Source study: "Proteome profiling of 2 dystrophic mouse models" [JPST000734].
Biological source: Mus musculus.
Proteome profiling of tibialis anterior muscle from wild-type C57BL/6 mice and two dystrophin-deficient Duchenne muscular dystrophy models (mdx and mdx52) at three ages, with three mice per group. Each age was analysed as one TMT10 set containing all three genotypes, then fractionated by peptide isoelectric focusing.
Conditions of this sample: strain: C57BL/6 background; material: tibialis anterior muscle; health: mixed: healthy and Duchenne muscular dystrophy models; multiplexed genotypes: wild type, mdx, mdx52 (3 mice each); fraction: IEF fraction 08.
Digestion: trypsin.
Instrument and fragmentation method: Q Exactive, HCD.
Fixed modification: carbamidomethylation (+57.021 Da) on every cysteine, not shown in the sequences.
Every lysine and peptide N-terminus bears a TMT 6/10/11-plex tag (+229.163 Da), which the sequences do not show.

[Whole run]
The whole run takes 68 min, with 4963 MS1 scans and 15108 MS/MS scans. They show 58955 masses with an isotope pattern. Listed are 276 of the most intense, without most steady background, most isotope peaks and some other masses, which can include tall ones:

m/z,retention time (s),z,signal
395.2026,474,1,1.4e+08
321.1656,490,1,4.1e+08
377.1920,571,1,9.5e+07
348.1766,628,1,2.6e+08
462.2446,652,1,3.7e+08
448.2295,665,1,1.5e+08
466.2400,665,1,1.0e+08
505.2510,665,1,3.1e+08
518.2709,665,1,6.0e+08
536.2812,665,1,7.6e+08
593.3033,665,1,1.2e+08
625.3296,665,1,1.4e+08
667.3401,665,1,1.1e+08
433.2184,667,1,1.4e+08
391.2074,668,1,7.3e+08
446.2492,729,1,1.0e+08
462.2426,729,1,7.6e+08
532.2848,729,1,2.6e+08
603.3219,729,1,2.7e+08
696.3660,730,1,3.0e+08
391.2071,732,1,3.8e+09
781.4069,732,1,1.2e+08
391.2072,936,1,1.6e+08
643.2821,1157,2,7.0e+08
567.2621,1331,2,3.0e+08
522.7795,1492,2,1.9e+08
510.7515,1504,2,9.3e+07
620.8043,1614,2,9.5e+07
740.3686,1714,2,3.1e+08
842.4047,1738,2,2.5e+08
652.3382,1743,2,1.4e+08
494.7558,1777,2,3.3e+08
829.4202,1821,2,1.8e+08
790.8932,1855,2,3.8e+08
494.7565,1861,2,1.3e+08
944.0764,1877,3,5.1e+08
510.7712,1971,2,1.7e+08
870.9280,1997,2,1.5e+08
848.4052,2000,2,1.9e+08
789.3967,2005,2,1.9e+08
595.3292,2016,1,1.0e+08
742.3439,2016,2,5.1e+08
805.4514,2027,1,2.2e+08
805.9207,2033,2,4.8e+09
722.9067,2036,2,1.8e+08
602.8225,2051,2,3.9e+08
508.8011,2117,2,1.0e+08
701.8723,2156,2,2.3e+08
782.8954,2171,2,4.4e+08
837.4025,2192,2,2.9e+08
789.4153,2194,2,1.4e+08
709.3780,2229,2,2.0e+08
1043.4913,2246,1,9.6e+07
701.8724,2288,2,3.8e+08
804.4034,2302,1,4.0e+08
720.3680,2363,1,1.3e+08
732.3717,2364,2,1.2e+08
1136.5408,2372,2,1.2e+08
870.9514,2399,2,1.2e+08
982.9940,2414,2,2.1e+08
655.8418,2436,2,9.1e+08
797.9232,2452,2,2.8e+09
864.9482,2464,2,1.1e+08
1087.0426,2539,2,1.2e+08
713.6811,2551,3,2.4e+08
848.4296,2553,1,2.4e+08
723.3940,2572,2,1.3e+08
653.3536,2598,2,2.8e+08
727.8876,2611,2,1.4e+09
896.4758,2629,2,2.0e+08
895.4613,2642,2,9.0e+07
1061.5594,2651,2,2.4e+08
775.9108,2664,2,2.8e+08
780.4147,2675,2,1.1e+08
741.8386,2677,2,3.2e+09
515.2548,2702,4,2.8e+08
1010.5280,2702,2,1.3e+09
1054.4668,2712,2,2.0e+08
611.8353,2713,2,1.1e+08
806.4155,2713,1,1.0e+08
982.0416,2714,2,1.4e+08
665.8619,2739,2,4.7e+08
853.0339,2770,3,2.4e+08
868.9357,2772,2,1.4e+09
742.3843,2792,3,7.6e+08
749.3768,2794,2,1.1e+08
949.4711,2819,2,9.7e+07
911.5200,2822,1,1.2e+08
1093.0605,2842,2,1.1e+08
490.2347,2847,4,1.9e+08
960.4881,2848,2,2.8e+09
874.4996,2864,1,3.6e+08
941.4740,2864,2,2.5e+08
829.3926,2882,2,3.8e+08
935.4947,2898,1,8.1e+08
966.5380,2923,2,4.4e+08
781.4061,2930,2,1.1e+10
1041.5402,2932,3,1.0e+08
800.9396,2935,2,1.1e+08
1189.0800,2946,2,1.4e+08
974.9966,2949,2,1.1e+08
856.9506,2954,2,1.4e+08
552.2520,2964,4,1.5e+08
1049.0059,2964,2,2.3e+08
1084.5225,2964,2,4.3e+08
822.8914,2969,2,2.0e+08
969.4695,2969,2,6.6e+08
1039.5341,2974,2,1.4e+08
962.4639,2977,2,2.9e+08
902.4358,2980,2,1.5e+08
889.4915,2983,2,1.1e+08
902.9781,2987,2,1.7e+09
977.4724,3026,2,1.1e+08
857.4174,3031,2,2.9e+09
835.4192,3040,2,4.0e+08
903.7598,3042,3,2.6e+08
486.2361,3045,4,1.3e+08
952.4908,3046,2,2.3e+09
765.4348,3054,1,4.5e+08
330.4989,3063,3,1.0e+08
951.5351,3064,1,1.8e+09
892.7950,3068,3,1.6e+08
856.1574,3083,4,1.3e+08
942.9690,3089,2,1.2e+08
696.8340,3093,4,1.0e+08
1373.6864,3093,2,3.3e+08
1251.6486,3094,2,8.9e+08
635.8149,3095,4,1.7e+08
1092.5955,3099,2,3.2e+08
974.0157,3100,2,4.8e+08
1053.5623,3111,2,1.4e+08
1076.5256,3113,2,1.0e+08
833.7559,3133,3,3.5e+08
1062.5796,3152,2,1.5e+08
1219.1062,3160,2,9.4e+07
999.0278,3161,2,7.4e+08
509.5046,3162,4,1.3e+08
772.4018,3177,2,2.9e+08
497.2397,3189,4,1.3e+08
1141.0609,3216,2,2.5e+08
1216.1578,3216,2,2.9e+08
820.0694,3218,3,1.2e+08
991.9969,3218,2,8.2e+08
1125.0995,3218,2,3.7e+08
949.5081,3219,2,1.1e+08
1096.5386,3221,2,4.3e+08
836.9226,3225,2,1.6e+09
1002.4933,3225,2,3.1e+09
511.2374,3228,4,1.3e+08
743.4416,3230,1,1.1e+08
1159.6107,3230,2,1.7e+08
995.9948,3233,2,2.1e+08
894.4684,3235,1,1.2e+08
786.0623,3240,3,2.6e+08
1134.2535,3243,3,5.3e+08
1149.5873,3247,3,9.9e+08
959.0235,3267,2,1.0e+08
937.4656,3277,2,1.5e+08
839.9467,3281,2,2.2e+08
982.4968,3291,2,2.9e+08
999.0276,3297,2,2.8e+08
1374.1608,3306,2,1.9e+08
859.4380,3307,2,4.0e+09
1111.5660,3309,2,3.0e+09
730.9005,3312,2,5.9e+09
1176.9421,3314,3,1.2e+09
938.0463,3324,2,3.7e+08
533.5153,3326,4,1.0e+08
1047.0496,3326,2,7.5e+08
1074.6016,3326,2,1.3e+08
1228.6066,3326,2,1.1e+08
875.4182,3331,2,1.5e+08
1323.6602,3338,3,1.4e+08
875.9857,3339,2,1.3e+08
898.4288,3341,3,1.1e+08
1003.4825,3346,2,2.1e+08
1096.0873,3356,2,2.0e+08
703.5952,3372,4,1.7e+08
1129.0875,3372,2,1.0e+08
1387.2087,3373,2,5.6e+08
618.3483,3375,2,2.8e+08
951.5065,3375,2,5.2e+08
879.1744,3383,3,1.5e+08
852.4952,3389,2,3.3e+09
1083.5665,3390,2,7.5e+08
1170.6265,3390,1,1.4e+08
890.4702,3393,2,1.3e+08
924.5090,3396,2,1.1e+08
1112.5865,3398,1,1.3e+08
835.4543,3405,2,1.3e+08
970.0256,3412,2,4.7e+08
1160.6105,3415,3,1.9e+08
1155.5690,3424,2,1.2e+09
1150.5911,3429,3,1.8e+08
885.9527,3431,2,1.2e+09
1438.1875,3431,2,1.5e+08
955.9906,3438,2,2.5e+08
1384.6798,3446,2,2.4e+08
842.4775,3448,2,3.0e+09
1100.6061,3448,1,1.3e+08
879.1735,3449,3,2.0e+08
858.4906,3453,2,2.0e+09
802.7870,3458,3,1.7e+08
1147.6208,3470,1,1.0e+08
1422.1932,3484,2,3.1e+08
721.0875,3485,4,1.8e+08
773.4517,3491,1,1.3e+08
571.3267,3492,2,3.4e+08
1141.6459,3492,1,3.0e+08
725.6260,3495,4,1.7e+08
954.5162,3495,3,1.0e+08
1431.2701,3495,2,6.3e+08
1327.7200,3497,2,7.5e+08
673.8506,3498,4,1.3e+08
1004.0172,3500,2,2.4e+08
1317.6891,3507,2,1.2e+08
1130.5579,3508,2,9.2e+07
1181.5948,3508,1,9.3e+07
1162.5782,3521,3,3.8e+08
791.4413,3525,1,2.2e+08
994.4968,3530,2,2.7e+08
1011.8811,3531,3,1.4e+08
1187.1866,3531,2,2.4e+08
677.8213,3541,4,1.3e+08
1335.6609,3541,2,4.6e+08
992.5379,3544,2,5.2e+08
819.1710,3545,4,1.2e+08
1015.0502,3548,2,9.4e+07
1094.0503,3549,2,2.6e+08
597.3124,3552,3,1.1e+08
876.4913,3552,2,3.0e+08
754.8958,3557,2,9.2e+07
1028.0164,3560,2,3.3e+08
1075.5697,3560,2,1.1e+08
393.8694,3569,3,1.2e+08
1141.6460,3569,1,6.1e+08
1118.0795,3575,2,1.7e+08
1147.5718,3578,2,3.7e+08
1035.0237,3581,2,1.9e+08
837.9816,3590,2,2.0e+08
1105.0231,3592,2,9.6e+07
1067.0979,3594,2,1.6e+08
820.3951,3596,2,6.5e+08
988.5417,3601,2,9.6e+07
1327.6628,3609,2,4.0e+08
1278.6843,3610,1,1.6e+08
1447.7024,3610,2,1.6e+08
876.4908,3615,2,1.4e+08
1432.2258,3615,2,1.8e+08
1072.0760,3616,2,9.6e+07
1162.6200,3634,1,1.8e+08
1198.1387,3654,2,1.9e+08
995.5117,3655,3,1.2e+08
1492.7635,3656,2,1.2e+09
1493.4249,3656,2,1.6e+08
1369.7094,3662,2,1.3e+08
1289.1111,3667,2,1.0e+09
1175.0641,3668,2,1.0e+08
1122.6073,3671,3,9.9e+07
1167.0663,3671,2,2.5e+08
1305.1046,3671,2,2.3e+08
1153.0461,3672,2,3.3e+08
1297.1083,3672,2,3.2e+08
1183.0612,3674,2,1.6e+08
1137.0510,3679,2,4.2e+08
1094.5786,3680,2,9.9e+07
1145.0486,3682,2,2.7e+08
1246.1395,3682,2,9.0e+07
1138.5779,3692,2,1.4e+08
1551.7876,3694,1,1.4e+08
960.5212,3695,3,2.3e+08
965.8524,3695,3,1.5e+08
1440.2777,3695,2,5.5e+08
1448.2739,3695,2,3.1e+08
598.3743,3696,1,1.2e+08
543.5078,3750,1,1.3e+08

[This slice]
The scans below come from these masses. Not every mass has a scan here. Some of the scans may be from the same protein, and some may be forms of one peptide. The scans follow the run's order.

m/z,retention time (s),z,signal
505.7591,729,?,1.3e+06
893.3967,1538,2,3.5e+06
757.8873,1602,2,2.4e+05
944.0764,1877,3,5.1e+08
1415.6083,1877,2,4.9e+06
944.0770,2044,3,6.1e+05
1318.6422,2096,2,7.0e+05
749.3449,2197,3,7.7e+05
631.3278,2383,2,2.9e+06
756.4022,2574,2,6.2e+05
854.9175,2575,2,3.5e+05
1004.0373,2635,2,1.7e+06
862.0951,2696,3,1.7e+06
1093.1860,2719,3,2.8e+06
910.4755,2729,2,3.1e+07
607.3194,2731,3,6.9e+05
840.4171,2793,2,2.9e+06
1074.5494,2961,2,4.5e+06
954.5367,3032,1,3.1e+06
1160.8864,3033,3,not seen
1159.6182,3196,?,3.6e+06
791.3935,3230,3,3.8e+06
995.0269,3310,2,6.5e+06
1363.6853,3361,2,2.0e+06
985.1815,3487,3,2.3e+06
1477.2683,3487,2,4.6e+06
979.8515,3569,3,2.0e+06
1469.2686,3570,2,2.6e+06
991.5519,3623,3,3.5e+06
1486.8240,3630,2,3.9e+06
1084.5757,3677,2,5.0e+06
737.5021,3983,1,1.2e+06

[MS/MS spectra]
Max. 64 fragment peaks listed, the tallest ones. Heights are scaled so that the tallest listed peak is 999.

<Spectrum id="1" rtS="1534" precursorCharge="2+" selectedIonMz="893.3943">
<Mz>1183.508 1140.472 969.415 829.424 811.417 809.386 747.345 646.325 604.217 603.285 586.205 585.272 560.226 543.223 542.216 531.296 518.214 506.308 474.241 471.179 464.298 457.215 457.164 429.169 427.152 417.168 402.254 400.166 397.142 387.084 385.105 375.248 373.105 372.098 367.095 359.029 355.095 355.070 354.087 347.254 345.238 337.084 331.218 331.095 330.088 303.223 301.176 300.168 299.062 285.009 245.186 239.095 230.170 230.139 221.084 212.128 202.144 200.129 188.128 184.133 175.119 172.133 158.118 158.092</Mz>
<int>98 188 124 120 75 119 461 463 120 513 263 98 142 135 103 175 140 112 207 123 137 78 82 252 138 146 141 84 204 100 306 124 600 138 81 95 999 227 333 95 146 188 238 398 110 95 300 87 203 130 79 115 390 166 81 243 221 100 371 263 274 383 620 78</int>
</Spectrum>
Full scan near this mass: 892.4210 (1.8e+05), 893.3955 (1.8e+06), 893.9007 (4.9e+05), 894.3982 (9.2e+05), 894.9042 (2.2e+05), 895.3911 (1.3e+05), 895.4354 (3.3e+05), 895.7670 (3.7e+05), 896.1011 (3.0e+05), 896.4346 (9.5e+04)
Best hit: TAEDYCVDENGQR
Estimated probability: 0.90
Protein: Long-chain-fatty-acid--CoA ligase 4 (Acsl4, Q9QUJ7)
Annotation: 158.092 y1-NH3, 175.119 y1, 230.170 whole tag, 303.223 a1, 331.218 b1, 402.254 b2, 457.215 y4-NH3, 474.241 y4, 531.296 b3, 585.272 y5-H2O, 603.285 y5, 646.325 b4, 809.386 b5, 969.415 b6, 1140.472 y9, 1183.508 b8

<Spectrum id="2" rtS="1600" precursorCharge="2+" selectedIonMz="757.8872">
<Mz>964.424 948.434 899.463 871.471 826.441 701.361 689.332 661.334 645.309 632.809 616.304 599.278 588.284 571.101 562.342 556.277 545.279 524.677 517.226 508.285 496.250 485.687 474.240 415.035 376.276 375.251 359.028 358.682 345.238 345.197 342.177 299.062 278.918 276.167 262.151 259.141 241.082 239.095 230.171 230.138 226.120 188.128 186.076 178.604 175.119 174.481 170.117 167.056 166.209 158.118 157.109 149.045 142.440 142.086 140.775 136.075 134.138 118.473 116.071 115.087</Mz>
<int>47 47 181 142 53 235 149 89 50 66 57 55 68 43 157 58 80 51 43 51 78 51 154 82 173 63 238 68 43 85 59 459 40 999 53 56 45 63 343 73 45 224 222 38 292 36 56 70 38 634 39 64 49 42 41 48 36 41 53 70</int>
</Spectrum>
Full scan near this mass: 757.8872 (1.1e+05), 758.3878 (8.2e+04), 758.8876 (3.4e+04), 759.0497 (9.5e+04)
Best hit: DENTPIPQDTR
Estimated probability: 0.99
Protein: DIS3-like exonuclease 2 (Dis3l2, Q8CI75)
Annotation: 157.109 y1-H2O, 175.119 y1, 230.171 whole tag, 259.141 y2-NH3, 276.167 y2, 345.197 b1, 474.240 b2, 588.284 b3, 599.278 y5-NH3, 616.304 y5, 661.334 a4, 689.332 b4, 826.441 y7, 871.471 a6, 899.463 b6

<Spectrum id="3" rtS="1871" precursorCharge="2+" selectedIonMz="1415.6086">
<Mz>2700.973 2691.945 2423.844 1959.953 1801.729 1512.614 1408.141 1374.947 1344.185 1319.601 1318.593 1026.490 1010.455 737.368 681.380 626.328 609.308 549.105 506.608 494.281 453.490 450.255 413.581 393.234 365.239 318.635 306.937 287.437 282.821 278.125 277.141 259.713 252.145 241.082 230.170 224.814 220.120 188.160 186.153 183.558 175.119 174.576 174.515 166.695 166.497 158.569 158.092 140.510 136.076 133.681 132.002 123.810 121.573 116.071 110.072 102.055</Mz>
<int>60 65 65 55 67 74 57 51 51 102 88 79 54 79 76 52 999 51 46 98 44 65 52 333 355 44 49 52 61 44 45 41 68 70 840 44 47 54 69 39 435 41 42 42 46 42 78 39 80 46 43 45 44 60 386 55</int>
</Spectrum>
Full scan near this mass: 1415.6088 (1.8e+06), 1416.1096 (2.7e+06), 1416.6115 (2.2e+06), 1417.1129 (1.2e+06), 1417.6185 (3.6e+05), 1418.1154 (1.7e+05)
Best hit: YTDQSGEEEEDYESEEQLQHR
Estimated probability: 0.90
Protein: Ubiquinone biosynthesis protein COQ9, mitochondrial (Coq9, Q8K1Z0)
Annotation: 102.055 immonium E, 110.072 immonium H, 136.076 immonium Y, 158.092 y1-NH3, 175.119 y1, 230.170 whole tag, 365.239 a1, 393.234 b1, 494.281 b2, 609.308 b3, 681.380 y5, 737.368 b4, 1010.455 b7, 1026.490 y8, 1318.593 y10, 1319.601 y10 iso1, 1512.614 b11

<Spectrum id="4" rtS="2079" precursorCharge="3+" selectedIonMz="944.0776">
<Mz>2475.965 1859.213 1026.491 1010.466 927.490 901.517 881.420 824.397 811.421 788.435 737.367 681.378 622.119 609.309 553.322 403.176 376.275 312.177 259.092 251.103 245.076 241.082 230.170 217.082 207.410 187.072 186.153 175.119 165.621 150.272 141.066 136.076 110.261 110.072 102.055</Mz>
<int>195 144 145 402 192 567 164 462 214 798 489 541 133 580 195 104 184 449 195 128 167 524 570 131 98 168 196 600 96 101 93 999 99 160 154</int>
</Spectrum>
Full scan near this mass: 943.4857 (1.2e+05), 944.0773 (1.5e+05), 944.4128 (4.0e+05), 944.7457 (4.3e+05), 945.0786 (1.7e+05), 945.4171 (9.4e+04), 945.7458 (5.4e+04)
The same neutral mass as scan 3, in a different charge state, but 3 min later. Shared peaks include that scan's b3, b4, b7, y1, y5 and y8.
Best hit: YTDQSGEEEEDYESEEQLQHR
Estimated probability: 0.99
Protein: Ubiquinone biosynthesis protein COQ9, mitochondrial (Coq9, Q8K1Z0)
Annotation: 102.055 immonium E, 110.072 immonium H, 136.076 immonium Y, 175.119 y1, 187.072 GE internal, 217.082 TD internal, 230.170 whole tag, 241.082 EE-H2O internal, 245.076 ED internal, 259.092 EE internal, 312.177 y2, 553.322 y4, 609.309 b3, 681.378 y5, 737.367 b4, 824.397 b5, 881.420 b6, 1010.466 b7, 1026.491 y8

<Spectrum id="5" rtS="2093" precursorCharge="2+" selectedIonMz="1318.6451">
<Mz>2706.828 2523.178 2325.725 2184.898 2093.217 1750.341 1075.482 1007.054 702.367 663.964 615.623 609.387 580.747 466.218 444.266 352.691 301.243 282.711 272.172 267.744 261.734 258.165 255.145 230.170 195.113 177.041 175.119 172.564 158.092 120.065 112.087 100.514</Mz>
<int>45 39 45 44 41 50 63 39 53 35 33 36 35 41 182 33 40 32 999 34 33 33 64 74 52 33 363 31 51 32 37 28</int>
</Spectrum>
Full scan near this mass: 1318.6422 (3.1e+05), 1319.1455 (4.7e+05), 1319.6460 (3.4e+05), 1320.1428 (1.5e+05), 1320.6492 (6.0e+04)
Best hit: VDGSNLEGGSQQGPSTPPNTPDPR
Estimated probability: 0.60
Could also be: another sequence or form 0.40
Protein: Myozenin-2 (Myoz2, Q9JJW5), if the peptide is right
Annotation: 112.087 immonium R-NH3, 158.092 y1-NH3, 175.119 y1, 195.113 PP internal, 230.170 whole tag, 255.145 y2-NH3, 272.172 y2, 301.243 a1, 444.266 b2, 702.367 b5

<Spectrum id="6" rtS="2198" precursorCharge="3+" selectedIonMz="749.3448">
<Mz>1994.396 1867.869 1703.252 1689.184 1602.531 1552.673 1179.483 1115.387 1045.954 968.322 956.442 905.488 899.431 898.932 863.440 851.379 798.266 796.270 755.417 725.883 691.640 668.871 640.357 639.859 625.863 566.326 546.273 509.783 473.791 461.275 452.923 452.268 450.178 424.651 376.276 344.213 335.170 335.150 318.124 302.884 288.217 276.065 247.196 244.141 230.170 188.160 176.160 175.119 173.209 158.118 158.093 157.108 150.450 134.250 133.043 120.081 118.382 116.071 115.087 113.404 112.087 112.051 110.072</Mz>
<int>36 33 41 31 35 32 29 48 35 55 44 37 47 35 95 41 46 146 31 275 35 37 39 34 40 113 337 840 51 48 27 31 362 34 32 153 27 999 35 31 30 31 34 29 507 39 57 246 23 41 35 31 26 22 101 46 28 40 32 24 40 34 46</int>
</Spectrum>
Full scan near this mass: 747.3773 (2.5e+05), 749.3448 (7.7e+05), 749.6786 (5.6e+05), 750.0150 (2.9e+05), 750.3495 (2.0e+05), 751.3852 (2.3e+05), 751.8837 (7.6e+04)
Best hit: NSDKDIFGDACDN[Deamidated]CR
Estimated probability: 0.99
Protein: Thrombospondin-4 (Thbs4, Q9Z1T2)
Annotation: 112.087 immonium R-NH3, 120.081 immonium F, 133.043 immonium C(cam), 157.108 y1-H2O, 158.093 y1-NH3, 175.119 y1, 230.170 whole tag, 276.065 CD internal, 318.124 y2-NH3, 335.150 y2, 344.213 b1, 450.178 y3, 452.268 b4^2, 509.783 b5^2, 546.273 b3, 566.326 b6^2, 639.859 b7^2, 640.357 b7^2 iso1, 725.883 b9^2, 796.270 y6, 898.932 b12^2, 899.431 b12^2 iso1, 956.442 b13^2, 968.322 y8, 1115.387 y9

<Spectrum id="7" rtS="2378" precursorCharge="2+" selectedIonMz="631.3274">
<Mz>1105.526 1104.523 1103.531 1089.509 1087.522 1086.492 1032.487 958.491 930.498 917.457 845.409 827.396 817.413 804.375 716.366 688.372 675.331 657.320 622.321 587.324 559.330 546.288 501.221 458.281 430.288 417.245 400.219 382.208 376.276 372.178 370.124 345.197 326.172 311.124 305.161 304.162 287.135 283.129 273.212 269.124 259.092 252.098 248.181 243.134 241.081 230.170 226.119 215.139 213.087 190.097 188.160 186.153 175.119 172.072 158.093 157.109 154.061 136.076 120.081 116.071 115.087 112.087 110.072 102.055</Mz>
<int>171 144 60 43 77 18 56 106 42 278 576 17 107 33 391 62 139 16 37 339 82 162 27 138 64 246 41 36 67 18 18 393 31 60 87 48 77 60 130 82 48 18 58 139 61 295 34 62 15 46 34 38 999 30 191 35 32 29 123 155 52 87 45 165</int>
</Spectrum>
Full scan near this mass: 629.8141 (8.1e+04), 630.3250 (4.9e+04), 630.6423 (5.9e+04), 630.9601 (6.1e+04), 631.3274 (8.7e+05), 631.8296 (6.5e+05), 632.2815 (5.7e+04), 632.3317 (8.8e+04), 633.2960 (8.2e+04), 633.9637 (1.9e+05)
Best hit: DLEEELER
Estimated probability: 0.99
Protein: Melanoma inhibitory activity protein 2 (Mia2, Q91ZV0)
Annotation: 102.055 immonium E, 112.087 immonium R-NH3, 157.109 y1-H2O, 158.093 y1-NH3, 175.119 y1, 215.139 LE-CO internal, 230.170 whole tag, 241.081 EE-H2O internal, 243.134 LE internal, 259.092 EE internal, 287.135 y2-NH3, 304.162 y2, 345.197 b1, 372.178 LEE internal, 400.219 y3-NH3, 417.245 y3, 430.288 a2, 458.281 b2, 501.221 LEEE internal, 546.288 y4, 559.330 a3, 587.324 b3, 622.321 precursor-H2O^2, 657.320 y5-H2O, 675.331 y5, 688.372 a4, 716.366 b4, 804.375 y6, 817.413 a5, 827.396 b5-H2O, 845.409 b5, 917.457 y7, 930.498 a6, 958.491 b6

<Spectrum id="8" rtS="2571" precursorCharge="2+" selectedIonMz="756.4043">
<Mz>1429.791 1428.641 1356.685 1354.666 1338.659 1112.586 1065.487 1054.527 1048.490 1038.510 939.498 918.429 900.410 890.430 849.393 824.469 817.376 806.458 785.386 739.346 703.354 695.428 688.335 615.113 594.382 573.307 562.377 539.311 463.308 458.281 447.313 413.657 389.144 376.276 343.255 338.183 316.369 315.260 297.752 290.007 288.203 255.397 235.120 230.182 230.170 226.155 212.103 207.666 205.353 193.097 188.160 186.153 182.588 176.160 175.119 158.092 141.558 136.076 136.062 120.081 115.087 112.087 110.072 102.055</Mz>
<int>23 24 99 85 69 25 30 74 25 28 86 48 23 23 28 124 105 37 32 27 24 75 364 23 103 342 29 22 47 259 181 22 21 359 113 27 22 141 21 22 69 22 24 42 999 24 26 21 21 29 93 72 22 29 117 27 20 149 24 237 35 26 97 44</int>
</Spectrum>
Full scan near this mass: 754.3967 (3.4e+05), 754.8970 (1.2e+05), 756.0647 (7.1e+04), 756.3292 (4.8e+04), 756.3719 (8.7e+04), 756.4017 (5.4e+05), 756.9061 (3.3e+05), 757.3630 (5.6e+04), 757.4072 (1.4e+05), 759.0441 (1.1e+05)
Best hit: LDDDETFAK
Estimated probability: 0.99
Protein: Supervillin (Svil, Q8K4L3)
Annotation: 102.055 immonium E, 120.081 immonium F, 230.170 whole tag, 315.260 a1, 343.255 b1, 376.276 y1, 447.313 y2, 458.281 b2, 573.307 b3, 594.382 y3, 688.335 b4, 695.428 y4, 806.458 y5-H2O, 817.376 b5, 824.469 y5, 890.430 a6, 900.410 b6-H2O, 918.429 b6, 939.498 y6, 1054.527 y7, 1065.487 b7

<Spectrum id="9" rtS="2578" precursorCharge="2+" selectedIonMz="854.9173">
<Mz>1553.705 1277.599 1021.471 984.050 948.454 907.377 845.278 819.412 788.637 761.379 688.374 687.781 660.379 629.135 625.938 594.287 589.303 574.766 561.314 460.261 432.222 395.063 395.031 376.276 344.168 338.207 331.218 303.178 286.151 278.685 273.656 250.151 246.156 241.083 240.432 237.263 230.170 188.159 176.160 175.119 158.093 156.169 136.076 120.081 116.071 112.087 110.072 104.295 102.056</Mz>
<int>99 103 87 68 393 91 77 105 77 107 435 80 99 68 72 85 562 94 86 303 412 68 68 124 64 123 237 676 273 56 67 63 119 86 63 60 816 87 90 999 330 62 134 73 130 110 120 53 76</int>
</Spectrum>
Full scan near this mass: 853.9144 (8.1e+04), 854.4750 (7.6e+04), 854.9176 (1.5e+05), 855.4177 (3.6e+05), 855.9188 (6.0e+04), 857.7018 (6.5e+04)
Best hit: TEEVMELTDEQR
Estimated probability: 0.99
Protein: Ubiquitin carboxyl-terminal hydrolase 47 (Usp47, Q8BY87)
Annotation: 102.056 immonium E, 112.087 immonium R-NH3, 158.093 y1-NH3, 175.119 y1, 230.170 whole tag, 286.151 y2-NH3, 303.178 y2, 331.218 b1, 432.222 y3, 460.261 b2, 561.314 a3, 589.303 b3, 660.379 a4, 688.374 b4, 761.379 y6, 819.412 b5, 948.454 b6, 1021.471 y8

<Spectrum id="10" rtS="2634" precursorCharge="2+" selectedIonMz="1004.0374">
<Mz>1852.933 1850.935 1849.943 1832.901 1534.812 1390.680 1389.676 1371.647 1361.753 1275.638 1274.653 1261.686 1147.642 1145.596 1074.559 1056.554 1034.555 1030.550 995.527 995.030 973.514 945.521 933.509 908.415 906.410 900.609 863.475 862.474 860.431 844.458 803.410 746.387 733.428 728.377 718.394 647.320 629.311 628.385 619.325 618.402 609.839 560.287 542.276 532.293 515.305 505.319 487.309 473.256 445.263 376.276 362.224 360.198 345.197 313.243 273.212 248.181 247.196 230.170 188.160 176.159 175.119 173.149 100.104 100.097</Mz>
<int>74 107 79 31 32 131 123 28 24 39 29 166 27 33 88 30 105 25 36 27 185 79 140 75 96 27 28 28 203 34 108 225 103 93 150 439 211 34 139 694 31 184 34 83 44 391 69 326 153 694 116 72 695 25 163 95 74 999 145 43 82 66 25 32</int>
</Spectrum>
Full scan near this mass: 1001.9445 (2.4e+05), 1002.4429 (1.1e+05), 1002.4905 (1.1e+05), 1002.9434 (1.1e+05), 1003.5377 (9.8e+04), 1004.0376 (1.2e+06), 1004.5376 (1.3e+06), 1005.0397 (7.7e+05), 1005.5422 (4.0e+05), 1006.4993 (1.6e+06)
Best hit: DQSSVGGLTAEDIEK
Estimated probability: 0.99
Protein: Atypical kinase COQ8A, mitochondrial (Coq8a, Q60936)
Annotation: 230.170 whole tag, 345.197 b1, 376.276 y1, 445.263 a2, 473.256 b2, 487.309 y2-H2O, 505.319 y2, 532.293 a3, 542.276 b3-H2O, 560.287 b3, 618.402 y3, 619.325 a4, 629.311 b4-H2O, 647.320 b4, 718.394 a5, 728.377 b5-H2O, 733.428 y4, 746.387 b5, 803.410 b6, 844.458 y5-H2O, 860.431 b7, 862.474 y5, 863.475 y5 iso1, 933.509 y6, 945.521 a8, 973.514 b8, 995.030 precursor-H2O^2, 995.527 precursor-NH3^2, 1034.555 y7, 1056.554 b9-H2O, 1074.559 b9, 1145.596 b10, 1147.642 y8, 1261.686 y10, 1274.653 b11, 1371.647 b12-H2O, 1389.676 b12, 1390.680 b12 iso1, 1534.812 y13

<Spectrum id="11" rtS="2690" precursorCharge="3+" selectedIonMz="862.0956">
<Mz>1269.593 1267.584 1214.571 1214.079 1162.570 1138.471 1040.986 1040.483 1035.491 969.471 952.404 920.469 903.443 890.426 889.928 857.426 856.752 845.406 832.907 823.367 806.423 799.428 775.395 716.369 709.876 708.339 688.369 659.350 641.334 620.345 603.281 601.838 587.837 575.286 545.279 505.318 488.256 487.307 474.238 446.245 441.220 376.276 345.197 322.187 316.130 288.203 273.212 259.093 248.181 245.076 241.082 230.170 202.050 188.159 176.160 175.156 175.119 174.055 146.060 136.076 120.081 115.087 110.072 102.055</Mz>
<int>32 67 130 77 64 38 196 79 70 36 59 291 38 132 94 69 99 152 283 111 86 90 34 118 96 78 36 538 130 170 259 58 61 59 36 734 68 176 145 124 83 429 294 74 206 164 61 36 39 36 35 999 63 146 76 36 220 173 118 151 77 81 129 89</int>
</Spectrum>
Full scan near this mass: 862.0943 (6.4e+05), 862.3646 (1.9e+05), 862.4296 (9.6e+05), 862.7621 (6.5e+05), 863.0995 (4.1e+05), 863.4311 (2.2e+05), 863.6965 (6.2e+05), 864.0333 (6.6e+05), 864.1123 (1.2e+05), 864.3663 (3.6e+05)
Best hit: DEELEKDTMDNWDEK
Estimated probability: 0.99
Protein: Zinc finger CCCH domain-containing protein 15 (Zc3h15, Q3TIV5)
Annotation: 102.055 immonium E, 230.170 whole tag, 241.082 EE-H2O internal, 245.076 DE internal, 259.093 EE internal, 345.197 b1, 376.276 y1, 446.245 a2, 474.238 b2, 487.307 y2-H2O, 505.318 y2, 575.286 a3, 601.838 b6^2, 603.281 b3, 620.345 y3, 659.350 b7^2, 688.369 a4, 709.876 b8^2, 716.369 b4, 775.395 b9^2, 806.423 y4, 832.907 b10^2, 845.406 b5, 889.928 b11^2, 890.426 b11^2 iso1, 903.443 y5-NH3, 920.469 y5, 1035.491 y6, 1040.483 b13^2, 1267.584 y8

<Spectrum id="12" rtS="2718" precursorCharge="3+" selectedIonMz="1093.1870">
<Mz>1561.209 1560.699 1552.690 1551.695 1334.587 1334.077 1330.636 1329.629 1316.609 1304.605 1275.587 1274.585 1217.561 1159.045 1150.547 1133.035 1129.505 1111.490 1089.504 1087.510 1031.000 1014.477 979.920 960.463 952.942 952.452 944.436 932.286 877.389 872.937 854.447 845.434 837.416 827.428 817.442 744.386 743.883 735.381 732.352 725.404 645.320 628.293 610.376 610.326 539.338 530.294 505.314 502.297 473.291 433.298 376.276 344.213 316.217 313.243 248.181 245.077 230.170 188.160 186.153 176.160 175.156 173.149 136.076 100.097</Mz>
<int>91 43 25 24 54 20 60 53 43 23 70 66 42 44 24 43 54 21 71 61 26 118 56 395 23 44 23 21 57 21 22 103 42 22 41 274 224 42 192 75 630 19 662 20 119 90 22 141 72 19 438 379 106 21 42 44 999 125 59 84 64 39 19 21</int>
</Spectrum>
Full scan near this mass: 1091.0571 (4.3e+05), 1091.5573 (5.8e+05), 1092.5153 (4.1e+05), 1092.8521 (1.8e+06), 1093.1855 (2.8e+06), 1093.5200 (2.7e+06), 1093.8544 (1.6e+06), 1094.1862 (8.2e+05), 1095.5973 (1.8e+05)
Best hit: NWDSLDEQGVCAADKDCEDAYK picked at isotope +1
Estimated probability: 0.99
Protein: Mitochondrial tRNA-specific 2-thiouridylase 1 (Trmu, Q9DAT5)
Annotation: 136.076 immonium Y, 230.170 whole tag, 245.077 DE internal, 316.217 a1, 344.213 b1, 376.276 y1, 473.291 DK internal, 502.297 a2, 530.294 b2, 539.338 y2, 610.376 y3, 628.293 b3-NH3, 645.320 b3, 725.404 y4, 732.352 b4, 743.883 y8^2, 744.386 y8^2 iso1, 817.442 a5, 827.428 b5-H2O, 837.416 y5-NH3, 845.434 b5, 854.447 y5, 952.452 y12^2, 960.463 b6, 1014.477 y6, 1089.504 b7, 1111.490 y7-H2O, 1129.505 y7, 1159.045 y16^2, 1217.561 b8, 1274.585 b9, 1275.587 b9 iso1, 1316.609 y19^2, 1334.077 b19^2, 1334.587 b19^2 iso1

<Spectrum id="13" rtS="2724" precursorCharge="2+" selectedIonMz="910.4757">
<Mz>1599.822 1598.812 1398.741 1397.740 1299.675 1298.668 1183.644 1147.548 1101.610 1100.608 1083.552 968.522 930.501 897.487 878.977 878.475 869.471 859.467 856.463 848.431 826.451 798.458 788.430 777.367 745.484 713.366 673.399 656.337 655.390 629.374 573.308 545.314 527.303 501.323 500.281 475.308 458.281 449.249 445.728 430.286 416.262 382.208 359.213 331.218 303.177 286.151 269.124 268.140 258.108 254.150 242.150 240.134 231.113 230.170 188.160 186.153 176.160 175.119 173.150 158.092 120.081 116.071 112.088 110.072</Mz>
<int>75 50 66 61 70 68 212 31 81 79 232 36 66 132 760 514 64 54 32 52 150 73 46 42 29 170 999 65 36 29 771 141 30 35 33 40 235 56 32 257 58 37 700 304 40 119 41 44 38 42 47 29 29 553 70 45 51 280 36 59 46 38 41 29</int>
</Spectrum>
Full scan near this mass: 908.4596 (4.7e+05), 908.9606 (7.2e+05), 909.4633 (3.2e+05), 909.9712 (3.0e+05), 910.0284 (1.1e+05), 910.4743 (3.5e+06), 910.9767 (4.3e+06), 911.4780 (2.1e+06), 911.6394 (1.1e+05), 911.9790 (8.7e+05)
Best hit: EVDM[Oxidation]GLAADVGTLQR
Estimated probability: 0.99
Protein: Delta(3,5)-Delta(2,4)-dienoyl-CoA isomerase, mitochondrial (Ech1, O35459)
Annotation: 112.088 immonium R-NH3, 158.092 y1-NH3, 175.119 y1, 230.170 whole tag, 242.150 LQ internal, 258.108 AAD internal, 286.151 y2-NH3, 303.177 y2, 331.218 a1, 359.213 b1, 416.262 y3, 430.286 a2, 458.281 b2, 500.281 y4-NH3, 545.314 a3, 573.308 b3, 655.390 y6-H2O, 673.399 y6, 713.366 b5-CH4SO, 777.367 b5, 788.430 y7, 826.451 b6-CH4SO, 859.467 y8, 878.475 precursor-CH4SO^2, 878.977 precursor-CH4SO^2 iso1, 897.487 b7-CH4SO, 930.501 y9, 968.522 b8-CH4SO, 1083.552 b9-CH4SO, 1100.608 y11, 1101.610 y11 iso1, 1147.548 b9, 1183.644 y12-CH4SO, 1298.668 y13-CH4SO, 1299.675 y13-CH4SO iso1, 1397.740 y14-CH4SO, 1398.741 y14-CH4SO iso1

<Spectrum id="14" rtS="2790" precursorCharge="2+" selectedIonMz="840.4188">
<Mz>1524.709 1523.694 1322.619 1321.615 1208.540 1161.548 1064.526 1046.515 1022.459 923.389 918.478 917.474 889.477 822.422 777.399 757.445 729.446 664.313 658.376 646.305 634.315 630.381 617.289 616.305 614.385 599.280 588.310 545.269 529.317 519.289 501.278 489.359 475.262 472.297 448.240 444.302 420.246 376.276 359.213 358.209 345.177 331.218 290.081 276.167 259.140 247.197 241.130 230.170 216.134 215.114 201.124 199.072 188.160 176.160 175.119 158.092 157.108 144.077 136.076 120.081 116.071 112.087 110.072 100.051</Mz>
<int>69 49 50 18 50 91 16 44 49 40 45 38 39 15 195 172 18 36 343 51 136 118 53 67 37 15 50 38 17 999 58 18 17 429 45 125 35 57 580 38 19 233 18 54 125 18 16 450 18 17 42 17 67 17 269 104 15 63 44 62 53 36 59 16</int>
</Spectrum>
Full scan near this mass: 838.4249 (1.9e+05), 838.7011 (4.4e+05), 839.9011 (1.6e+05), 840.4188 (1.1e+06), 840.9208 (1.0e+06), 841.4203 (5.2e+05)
Best hit: ELWVCEN[Deamidated]GSVTR
Estimated probability: 0.99
Protein: ATP-binding cassette sub-family F member 3 (Abcf3, Q8K268)
Annotation: 112.087 immonium R-NH3, 157.108 y1-H2O, 158.092 y1-NH3, 175.119 y1, 201.124 VT internal, 230.170 whole tag, 259.140 y2-NH3, 276.167 y2, 290.081 CE internal, 331.218 a1, 345.177 GSVT internal, 358.209 y3-NH3, 359.213 b1, 444.302 a2, 472.297 b2, 501.278 y5-H2O, 519.289 y5, 616.305 y6-H2O, 617.289 y6-NH3, 630.381 a3, 634.315 y6, 658.376 b3, 729.446 a4, 757.445 b4, 889.477 a5, 917.474 b5, 923.389 y8, 1022.459 y9, 1046.515 b6, 1161.548 b7, 1208.540 y10, 1321.615 y11

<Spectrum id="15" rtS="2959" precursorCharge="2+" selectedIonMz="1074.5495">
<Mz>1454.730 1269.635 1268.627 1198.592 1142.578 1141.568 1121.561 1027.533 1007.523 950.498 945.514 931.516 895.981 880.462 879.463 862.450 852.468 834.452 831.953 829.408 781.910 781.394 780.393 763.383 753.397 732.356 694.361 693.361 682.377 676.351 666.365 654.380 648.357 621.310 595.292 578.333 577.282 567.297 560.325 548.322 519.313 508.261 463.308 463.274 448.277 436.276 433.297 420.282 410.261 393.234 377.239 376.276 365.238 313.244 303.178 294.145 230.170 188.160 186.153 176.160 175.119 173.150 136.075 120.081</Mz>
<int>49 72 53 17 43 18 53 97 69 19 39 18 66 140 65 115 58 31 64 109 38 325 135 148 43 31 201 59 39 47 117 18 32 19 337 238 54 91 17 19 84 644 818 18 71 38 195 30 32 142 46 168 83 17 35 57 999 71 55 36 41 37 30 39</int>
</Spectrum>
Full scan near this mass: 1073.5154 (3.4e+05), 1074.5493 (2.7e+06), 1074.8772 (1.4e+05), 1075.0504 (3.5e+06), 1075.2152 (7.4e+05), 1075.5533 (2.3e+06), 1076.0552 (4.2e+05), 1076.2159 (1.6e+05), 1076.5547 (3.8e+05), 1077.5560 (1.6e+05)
Best hit: YDSVSVFNGAVSDDSK
Estimated probability: 0.99
Protein: Procollagen C-endopeptidase enhancer 1 (Pcolce, Q61398)
Annotation: 120.081 immonium F, 136.075 immonium Y, 230.170 whole tag, 365.238 a1, 376.276 y1, 393.234 b1, 463.308 y2, 508.261 b2, 560.325 y3-H2O, 567.297 a3, 577.282 b3-H2O, 578.333 y3, 595.292 b3, 666.365 a4, 676.351 b4-H2O, 693.361 y4, 694.361 b4, 753.397 a5, 763.383 b5-H2O, 780.393 y5, 781.394 b5, 852.468 a6, 862.450 b6-H2O, 879.463 y6, 880.462 b6, 950.498 y7, 1007.523 y8, 1027.533 b7, 1121.561 y9, 1141.568 b8, 1198.592 b9, 1268.627 y10, 1269.635 b10, 1454.730 y12

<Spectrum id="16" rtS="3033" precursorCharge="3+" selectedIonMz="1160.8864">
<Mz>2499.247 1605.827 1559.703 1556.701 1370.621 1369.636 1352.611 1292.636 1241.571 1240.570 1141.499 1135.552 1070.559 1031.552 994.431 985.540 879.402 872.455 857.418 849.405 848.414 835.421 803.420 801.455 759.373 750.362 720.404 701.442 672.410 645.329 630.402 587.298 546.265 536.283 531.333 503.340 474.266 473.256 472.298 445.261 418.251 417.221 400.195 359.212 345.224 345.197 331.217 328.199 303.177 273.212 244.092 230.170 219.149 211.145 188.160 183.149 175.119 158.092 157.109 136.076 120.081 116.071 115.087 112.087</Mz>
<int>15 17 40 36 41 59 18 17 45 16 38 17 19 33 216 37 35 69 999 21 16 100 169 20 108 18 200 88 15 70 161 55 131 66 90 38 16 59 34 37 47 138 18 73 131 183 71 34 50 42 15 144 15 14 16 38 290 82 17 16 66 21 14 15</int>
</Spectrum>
Best hit: TSLVASQDCTPLGSN[Deamidated]M[Oxidation]SDQEQLLNVENQR
Estimated probability: 0.45
Could also be: TSLVASQDCTPLGSNM[Oxidation]SDQEQ[Deamidated]LLNVENQR 0.20; TSLVASQDCTPLGSNM[Oxidation]SDQ[Deamidated]EQLLNVENQR 0.20; another sequence or form 0.15
Protein: Supervillin (Svil, Q8K4L3)
Annotation for the leading candidate: 112.087 immonium R-NH3, 157.109 y1-H2O, 158.092 y1-NH3, 175.119 y1, 230.170 whole tag, 303.177 y2, 331.217 b1, 400.195 y3-NH3, 417.221 y3, 418.251 b2, 503.340 a3, 531.333 b3, 546.265 y4, 630.402 b4, 645.329 y5, 701.442 b5, 759.373 y6, 872.455 y7, 985.540 y8, 1031.552 b8, 1292.636 b10

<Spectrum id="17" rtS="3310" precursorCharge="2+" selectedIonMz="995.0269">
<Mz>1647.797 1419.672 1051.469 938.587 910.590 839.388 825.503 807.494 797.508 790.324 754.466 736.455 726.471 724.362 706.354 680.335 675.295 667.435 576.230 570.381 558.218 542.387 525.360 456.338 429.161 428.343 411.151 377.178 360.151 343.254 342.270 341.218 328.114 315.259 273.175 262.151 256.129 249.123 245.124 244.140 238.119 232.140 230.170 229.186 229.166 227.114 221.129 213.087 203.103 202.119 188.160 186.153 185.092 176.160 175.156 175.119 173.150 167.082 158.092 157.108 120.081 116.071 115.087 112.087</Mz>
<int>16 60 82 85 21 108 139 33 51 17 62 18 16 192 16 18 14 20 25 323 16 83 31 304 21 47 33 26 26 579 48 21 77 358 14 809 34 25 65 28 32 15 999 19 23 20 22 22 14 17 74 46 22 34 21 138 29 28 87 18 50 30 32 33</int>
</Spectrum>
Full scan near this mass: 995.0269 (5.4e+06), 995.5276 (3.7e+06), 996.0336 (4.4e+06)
Best hit: ILNPSAIPDDTFVDSR
Estimated probability: 0.99
Protein: Myosin-7B (Myh7b, A2AQP0)
Annotation: 112.087 immonium R-NH3, 120.081 immonium F, 157.108 y1-H2O, 158.092 y1-NH3, 167.082 PS-H2O internal, 175.119 y1, 185.092 PS internal, 213.087 PD internal, 221.129 TF-CO internal, 230.170 whole tag, 238.119 PSA-H2O internal, 244.140 y2-H2O, 245.124 y2-NH3, 249.123 TF internal, 256.129 PSA internal, 262.151 y2, 315.259 a1, 328.114 PDD internal, 343.254 b1, 360.151 y3-NH3, 377.178 y3, 428.343 a2, 429.161 PDDT internal, 456.338 b2, 542.387 a3, 570.381 b3, 576.230 PDDTF internal, 667.435 b4, 675.295 PDDTFV internal, 706.354 y6-H2O, 724.362 y6, 726.471 a5, 736.455 b5-H2O, 754.466 b5, 797.508 a6, 807.494 b6-H2O, 825.503 b6, 839.388 y7, 910.590 a7, 938.587 b7, 1051.469 y9, 1419.672 y13

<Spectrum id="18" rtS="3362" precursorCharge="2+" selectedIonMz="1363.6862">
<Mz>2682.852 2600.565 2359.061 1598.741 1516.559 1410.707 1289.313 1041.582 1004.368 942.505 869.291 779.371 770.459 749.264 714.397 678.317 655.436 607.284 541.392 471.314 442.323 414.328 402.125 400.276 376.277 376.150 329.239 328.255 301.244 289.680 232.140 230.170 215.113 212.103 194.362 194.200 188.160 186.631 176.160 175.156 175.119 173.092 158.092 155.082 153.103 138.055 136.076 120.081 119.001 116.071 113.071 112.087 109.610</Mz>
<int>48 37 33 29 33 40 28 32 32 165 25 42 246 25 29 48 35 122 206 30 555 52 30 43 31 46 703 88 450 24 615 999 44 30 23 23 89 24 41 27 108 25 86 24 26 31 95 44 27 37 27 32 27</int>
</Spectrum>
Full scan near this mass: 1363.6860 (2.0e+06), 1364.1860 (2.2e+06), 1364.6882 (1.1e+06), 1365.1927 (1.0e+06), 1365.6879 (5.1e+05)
Best hit: VLVNDGDVYNPNTGIFTAPYDGR
Estimated probability: 0.99
Protein: EMILIN-2 (Emilin2, Q8K482)
Annotation: 112.087 immonium R-NH3, 120.081 immonium F, 136.076 immonium Y, 155.082 TA-H2O internal, 158.092 y1-NH3, 173.092 TA internal, 175.119 y1, 212.103 NP internal, 215.113 y2-NH3, 230.170 whole tag, 232.140 y2, 301.244 a1, 329.239 b1, 376.150 PYD internal, 402.125 NDGD internal, 414.328 a2, 442.323 b2, 541.392 b3, 607.284 y5, 655.436 b4, 678.317 y6, 770.459 b5, 779.371 y7, 942.505 b7, 1041.582 b8

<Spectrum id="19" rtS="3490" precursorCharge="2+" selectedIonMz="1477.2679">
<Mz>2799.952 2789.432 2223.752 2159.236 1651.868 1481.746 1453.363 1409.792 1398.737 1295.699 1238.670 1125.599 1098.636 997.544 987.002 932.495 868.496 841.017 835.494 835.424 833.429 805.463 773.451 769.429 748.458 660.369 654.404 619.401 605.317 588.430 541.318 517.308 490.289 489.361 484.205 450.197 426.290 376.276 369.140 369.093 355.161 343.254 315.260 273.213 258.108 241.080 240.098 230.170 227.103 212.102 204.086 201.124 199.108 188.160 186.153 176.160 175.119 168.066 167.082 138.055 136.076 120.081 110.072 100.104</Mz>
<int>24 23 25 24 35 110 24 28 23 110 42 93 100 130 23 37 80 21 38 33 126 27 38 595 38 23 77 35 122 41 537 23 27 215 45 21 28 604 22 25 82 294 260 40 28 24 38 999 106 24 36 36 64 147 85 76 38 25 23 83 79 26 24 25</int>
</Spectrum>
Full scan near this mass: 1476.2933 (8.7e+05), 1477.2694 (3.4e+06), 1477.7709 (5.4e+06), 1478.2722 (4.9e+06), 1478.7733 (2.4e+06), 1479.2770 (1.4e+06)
Best hit: LM[Oxidation]DLDVEQLGIPEQEYSCVIK
Estimated probability: 0.99
Protein: Proliferating cell nuclear antigen (Pcna, P17918)
Annotation: 136.076 immonium Y, 230.170 whole tag, 315.260 a1, 343.254 b1, 355.161 PEQ internal, 376.276 y1, 426.290 b2-CH4SO, 484.205 PEQE internal, 489.361 y2, 490.289 b2, 541.318 b3-CH4SO, 588.430 y3, 605.317 b3, 654.404 b4-CH4SO, 748.458 y4, 769.429 b5-CH4SO, 833.429 b5, 835.494 y5, 868.496 b6-CH4SO, 932.495 b6, 997.544 b7-CH4SO, 1125.599 b8-CH4SO, 1295.699 b10-CH4SO, 1481.746 y10, 1651.868 y12

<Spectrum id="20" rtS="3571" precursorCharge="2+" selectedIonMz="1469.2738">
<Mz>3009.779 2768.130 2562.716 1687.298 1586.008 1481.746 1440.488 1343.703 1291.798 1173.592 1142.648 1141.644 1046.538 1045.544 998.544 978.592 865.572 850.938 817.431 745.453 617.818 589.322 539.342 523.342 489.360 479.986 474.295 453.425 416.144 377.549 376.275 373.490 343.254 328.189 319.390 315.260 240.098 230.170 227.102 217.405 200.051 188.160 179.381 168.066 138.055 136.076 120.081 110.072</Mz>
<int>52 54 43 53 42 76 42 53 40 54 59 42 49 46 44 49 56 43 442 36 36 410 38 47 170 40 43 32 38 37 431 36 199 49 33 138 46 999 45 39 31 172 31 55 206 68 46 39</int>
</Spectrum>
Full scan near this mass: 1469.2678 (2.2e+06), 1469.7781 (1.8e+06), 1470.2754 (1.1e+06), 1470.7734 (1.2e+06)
Relative to scan 19, the neutral mass is about 15.99 Da lighter. Recurring here: that scan's b1, y1, y2 and y10. Moved by the same mass: scan 19's b2 to 474.295, b3 to 589.322, b5 to 817.431.
Best hit: LMDLDVEQLGIPEQEYSCVIK
Estimated probability: 0.99
Protein: Proliferating cell nuclear antigen (Pcna, P17918)
Annotation: 136.076 immonium Y, 227.102 PE internal, 230.170 whole tag, 315.260 a1, 328.189 LDV internal, 343.254 b1, 376.275 y1, 474.295 b2, 489.360 y2, 589.322 b3, 817.431 b5, 998.544 y6, 1045.544 b7, 1173.592 b8, 1343.703 b10, 1481.746 y10

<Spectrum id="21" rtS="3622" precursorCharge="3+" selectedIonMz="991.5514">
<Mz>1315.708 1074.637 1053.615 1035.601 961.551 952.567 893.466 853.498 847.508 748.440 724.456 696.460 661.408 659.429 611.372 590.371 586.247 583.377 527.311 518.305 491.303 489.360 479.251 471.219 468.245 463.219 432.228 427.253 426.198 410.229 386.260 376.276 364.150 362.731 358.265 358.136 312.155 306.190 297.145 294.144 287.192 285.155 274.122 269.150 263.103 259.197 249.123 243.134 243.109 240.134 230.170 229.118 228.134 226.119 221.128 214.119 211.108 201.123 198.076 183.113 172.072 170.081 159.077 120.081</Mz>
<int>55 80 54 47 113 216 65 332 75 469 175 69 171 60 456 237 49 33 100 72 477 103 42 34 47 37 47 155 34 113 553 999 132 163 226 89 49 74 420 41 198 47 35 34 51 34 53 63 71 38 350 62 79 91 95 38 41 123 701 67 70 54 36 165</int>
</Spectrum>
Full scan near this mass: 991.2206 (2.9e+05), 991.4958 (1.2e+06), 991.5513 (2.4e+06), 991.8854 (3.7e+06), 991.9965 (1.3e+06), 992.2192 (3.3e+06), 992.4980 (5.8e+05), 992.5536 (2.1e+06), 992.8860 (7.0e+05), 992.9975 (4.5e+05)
Best hit: GVPQIEVTFDIDANGILNVSAVDK
Estimated probability: 0.99
Protein: Heat shock cognate 71 kDa protein (Hspa8, P63017)
Annotation: 120.081 immonium F, 159.077 SA internal, 172.072 NG internal, 183.113 VT-H2O internal, 201.123 VT internal, 211.108 EV-H2O internal, 214.119 NV internal, 221.128 TF-CO internal, 226.119 PQ internal, 228.134 LN internal, 229.118 EV internal, 230.170 whole tag, 243.109 ANG internal, 243.134 IE internal, 249.123 TF internal, 259.197 a1, 263.103 FD internal, 285.155 NGI internal, 287.192 b1, 358.136 DANG internal, 358.265 a2, 364.150 TFD internal, 376.276 y1, 386.260 b2, 463.219 VTFD internal, 468.245 PQIE internal, 491.303 y2, 583.377 a4, 590.371 y3, 611.372 b4, 661.408 y4, 696.460 a5, 724.456 b5, 748.440 y5, 847.508 y6, 853.498 b6, 952.567 b7, 961.551 y7, 1035.601 b8-H2O, 1053.615 b8, 1074.637 y8, 1315.708 b10

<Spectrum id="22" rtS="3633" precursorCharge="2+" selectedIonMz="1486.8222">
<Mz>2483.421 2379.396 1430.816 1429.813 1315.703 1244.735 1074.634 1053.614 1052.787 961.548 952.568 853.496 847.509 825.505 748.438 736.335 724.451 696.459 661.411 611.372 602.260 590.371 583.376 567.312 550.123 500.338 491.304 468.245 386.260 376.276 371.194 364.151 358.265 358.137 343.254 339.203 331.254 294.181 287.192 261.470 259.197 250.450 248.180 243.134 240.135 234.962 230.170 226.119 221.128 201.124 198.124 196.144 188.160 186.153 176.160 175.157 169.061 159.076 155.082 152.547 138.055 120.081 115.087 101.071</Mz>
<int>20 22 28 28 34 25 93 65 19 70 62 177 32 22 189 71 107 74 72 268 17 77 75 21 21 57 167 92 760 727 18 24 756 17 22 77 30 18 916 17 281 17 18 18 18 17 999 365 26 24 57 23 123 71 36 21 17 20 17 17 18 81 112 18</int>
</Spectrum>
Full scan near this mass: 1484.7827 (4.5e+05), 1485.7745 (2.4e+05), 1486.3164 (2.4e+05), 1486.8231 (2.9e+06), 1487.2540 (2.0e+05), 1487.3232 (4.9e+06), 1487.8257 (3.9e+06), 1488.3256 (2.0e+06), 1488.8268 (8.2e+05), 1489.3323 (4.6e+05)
The same neutral mass as scan 21, at another charge and at about the same time. Shared peaks include scan 21's y1, y2, y3, y4, y5, y6, y7 and y8.
Best hit: GVPQIEVTFDIDANGILNVSAVDK
Estimated probability: 0.99
Protein: Heat shock cognate 71 kDa protein (Hspa8, P63017)
Annotation: 101.071 immonium Q, 120.081 immonium F, 159.076 SA internal, 198.124 PQ-CO internal, 201.124 VT internal, 226.119 PQ internal, 230.170 whole tag, 243.134 IE internal, 259.197 a1, 287.192 b1, 339.203 PQI internal, 358.137 DANG internal, 358.265 a2, 364.151 TFD internal, 371.194 QIE internal, 376.276 y1, 386.260 b2, 468.245 PQIE internal, 491.304 y2, 567.312 PQIEV internal, 583.376 a4, 590.371 y3, 611.372 b4, 661.411 y4, 696.459 a5, 724.451 b5, 748.438 y5, 825.505 a6, 847.509 y6, 853.496 b6, 952.568 b7, 961.548 y7, 1053.614 b8, 1074.634 y8, 1244.735 y10, 1315.703 b10, 1429.813 y12, 1430.816 y12 iso1

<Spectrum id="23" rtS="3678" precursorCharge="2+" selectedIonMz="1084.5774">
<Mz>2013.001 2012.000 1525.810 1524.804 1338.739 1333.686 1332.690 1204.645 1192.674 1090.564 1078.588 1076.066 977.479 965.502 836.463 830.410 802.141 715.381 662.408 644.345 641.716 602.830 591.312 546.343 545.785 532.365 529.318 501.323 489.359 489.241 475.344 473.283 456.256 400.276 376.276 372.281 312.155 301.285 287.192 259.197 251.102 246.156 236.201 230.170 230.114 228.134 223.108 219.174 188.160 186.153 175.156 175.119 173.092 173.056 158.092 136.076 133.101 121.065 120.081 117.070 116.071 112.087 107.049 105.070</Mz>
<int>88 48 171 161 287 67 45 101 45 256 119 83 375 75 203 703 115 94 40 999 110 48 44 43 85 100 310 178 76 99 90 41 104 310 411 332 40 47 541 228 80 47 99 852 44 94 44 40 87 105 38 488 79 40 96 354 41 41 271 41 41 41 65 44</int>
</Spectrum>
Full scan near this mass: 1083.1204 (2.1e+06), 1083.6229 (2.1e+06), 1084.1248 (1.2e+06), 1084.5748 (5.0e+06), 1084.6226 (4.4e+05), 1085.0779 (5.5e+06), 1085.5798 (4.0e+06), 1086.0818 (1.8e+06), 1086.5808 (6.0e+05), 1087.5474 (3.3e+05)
Best hit: GLEDADFLLESYLNLAR
Estimated probability: 0.99
Protein: 43 kDa receptor-associated protein of the synapse (Rapsn, P12672)
Annotation: 112.087 immonium R-NH3, 120.081 immonium F, 136.076 immonium Y, 158.092 y1-NH3, 175.119 y1, 223.108 SY-CO internal, 228.134 LN internal, 230.170 whole tag, 246.156 y2, 251.102 SY internal, 259.197 a1, 287.192 b1, 372.281 a2, 400.276 b2, 456.256 y4-NH3, 473.283 y4, 501.323 a3, 529.318 b3, 644.345 b4, 715.381 b5, 830.410 b6, 836.463 y7, 965.502 y8, 977.479 b7, 1076.066 precursor-NH3^2, 1078.588 y9, 1090.564 b8, 1332.690 b10, 1333.686 b10 iso1, 1338.739 y11, 1524.804 y13, 1525.810 y13 iso1

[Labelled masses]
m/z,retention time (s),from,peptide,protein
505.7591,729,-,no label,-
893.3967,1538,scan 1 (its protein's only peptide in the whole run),TAEDYCVDENGQR,Acsl4 (rests on one peptide)
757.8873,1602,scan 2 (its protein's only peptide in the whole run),DENTPIPQDTR,Dis3l2 (rests on one peptide)
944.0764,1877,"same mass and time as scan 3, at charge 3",YTDQSGEEEEDYESEEQLQHR,Coq9
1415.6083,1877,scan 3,YTDQSGEEEEDYESEEQLQHR,Coq9
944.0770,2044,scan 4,YTDQSGEEEEDYESEEQLQHR,Coq9
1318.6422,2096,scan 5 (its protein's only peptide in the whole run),VDGSNLEGGSQQGPSTPPNTPDPR (uncertain),"Myoz2, if the peptide is right (rests on one peptide)"
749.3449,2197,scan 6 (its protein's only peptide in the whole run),NSDKDIFGDACDN[Deamidated]CR,Thbs4 (rests on one peptide)
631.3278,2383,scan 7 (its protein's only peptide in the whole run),DLEEELER,Mia2 (rests on one peptide)
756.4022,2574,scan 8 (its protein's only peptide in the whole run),LDDDETFAK,Svil (rests on one peptide)
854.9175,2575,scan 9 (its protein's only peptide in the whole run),TEEVMELTDEQR,Usp47 (rests on one peptide)
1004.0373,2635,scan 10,DQSSVGGLTAEDIEK,Coq8a
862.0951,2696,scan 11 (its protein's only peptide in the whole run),DEELEKDTMDNWDEK,Zc3h15 (rests on one peptide)
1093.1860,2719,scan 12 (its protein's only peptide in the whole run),NWDSLDEQGVCAADKDCEDAYK picked at isotope +1,Trmu (rests on one peptide)
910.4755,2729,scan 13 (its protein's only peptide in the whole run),EVDM[Oxidation]GLAADVGTLQR,Ech1 (rests on one peptide)
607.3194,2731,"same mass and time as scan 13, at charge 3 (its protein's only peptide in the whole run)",EVDM[Oxidation]GLAADVGTLQR,Ech1 (rests on one peptide)
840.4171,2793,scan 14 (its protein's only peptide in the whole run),ELWVCEN[Deamidated]GSVTR,Abcf3 (rests on one peptide)
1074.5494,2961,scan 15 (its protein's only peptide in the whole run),YDSVSVFNGAVSDDSK,Pcolce (rests on one peptide)
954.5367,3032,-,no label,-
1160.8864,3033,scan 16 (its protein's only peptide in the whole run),TSLVASQDCTPLGSN[Deamidated]M[Oxidation]SDQEQLLNVENQR (uncertain),Svil (rests on one peptide)
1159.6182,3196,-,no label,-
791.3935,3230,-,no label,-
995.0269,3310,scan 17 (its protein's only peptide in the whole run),ILNPSAIPDDTFVDSR,Myh7b (rests on one peptide)
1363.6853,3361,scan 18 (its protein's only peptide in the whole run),VLVNDGDVYNPNTGIFTAPYDGR,Emilin2 (rests on one peptide)
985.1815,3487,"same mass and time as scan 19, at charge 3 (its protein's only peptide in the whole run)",LM[Oxidation]DLDVEQLGIPEQEYSCVIK,Pcna (rests on one peptide)
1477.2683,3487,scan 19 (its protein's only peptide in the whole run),LM[Oxidation]DLDVEQLGIPEQEYSCVIK,Pcna (rests on one peptide)
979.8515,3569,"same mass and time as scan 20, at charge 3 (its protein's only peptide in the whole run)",LMDLDVEQLGIPEQEYSCVIK,Pcna (rests on one peptide)
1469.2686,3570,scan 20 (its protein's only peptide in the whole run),LMDLDVEQLGIPEQEYSCVIK,Pcna (rests on one peptide)
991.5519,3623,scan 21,GVPQIEVTFDIDANGILNVSAVDK,Hspa8
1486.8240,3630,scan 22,GVPQIEVTFDIDANGILNVSAVDK,Hspa8
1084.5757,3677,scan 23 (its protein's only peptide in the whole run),GLEDADFLLESYLNLAR,Rapsn (rests on one peptide)
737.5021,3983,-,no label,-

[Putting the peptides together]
- Scans 8 and 16: 2 peptides of Supervillin (Svil, Q8K4L3). These scans cover residues 170-198 and 1258-1266 of its 2170 residues.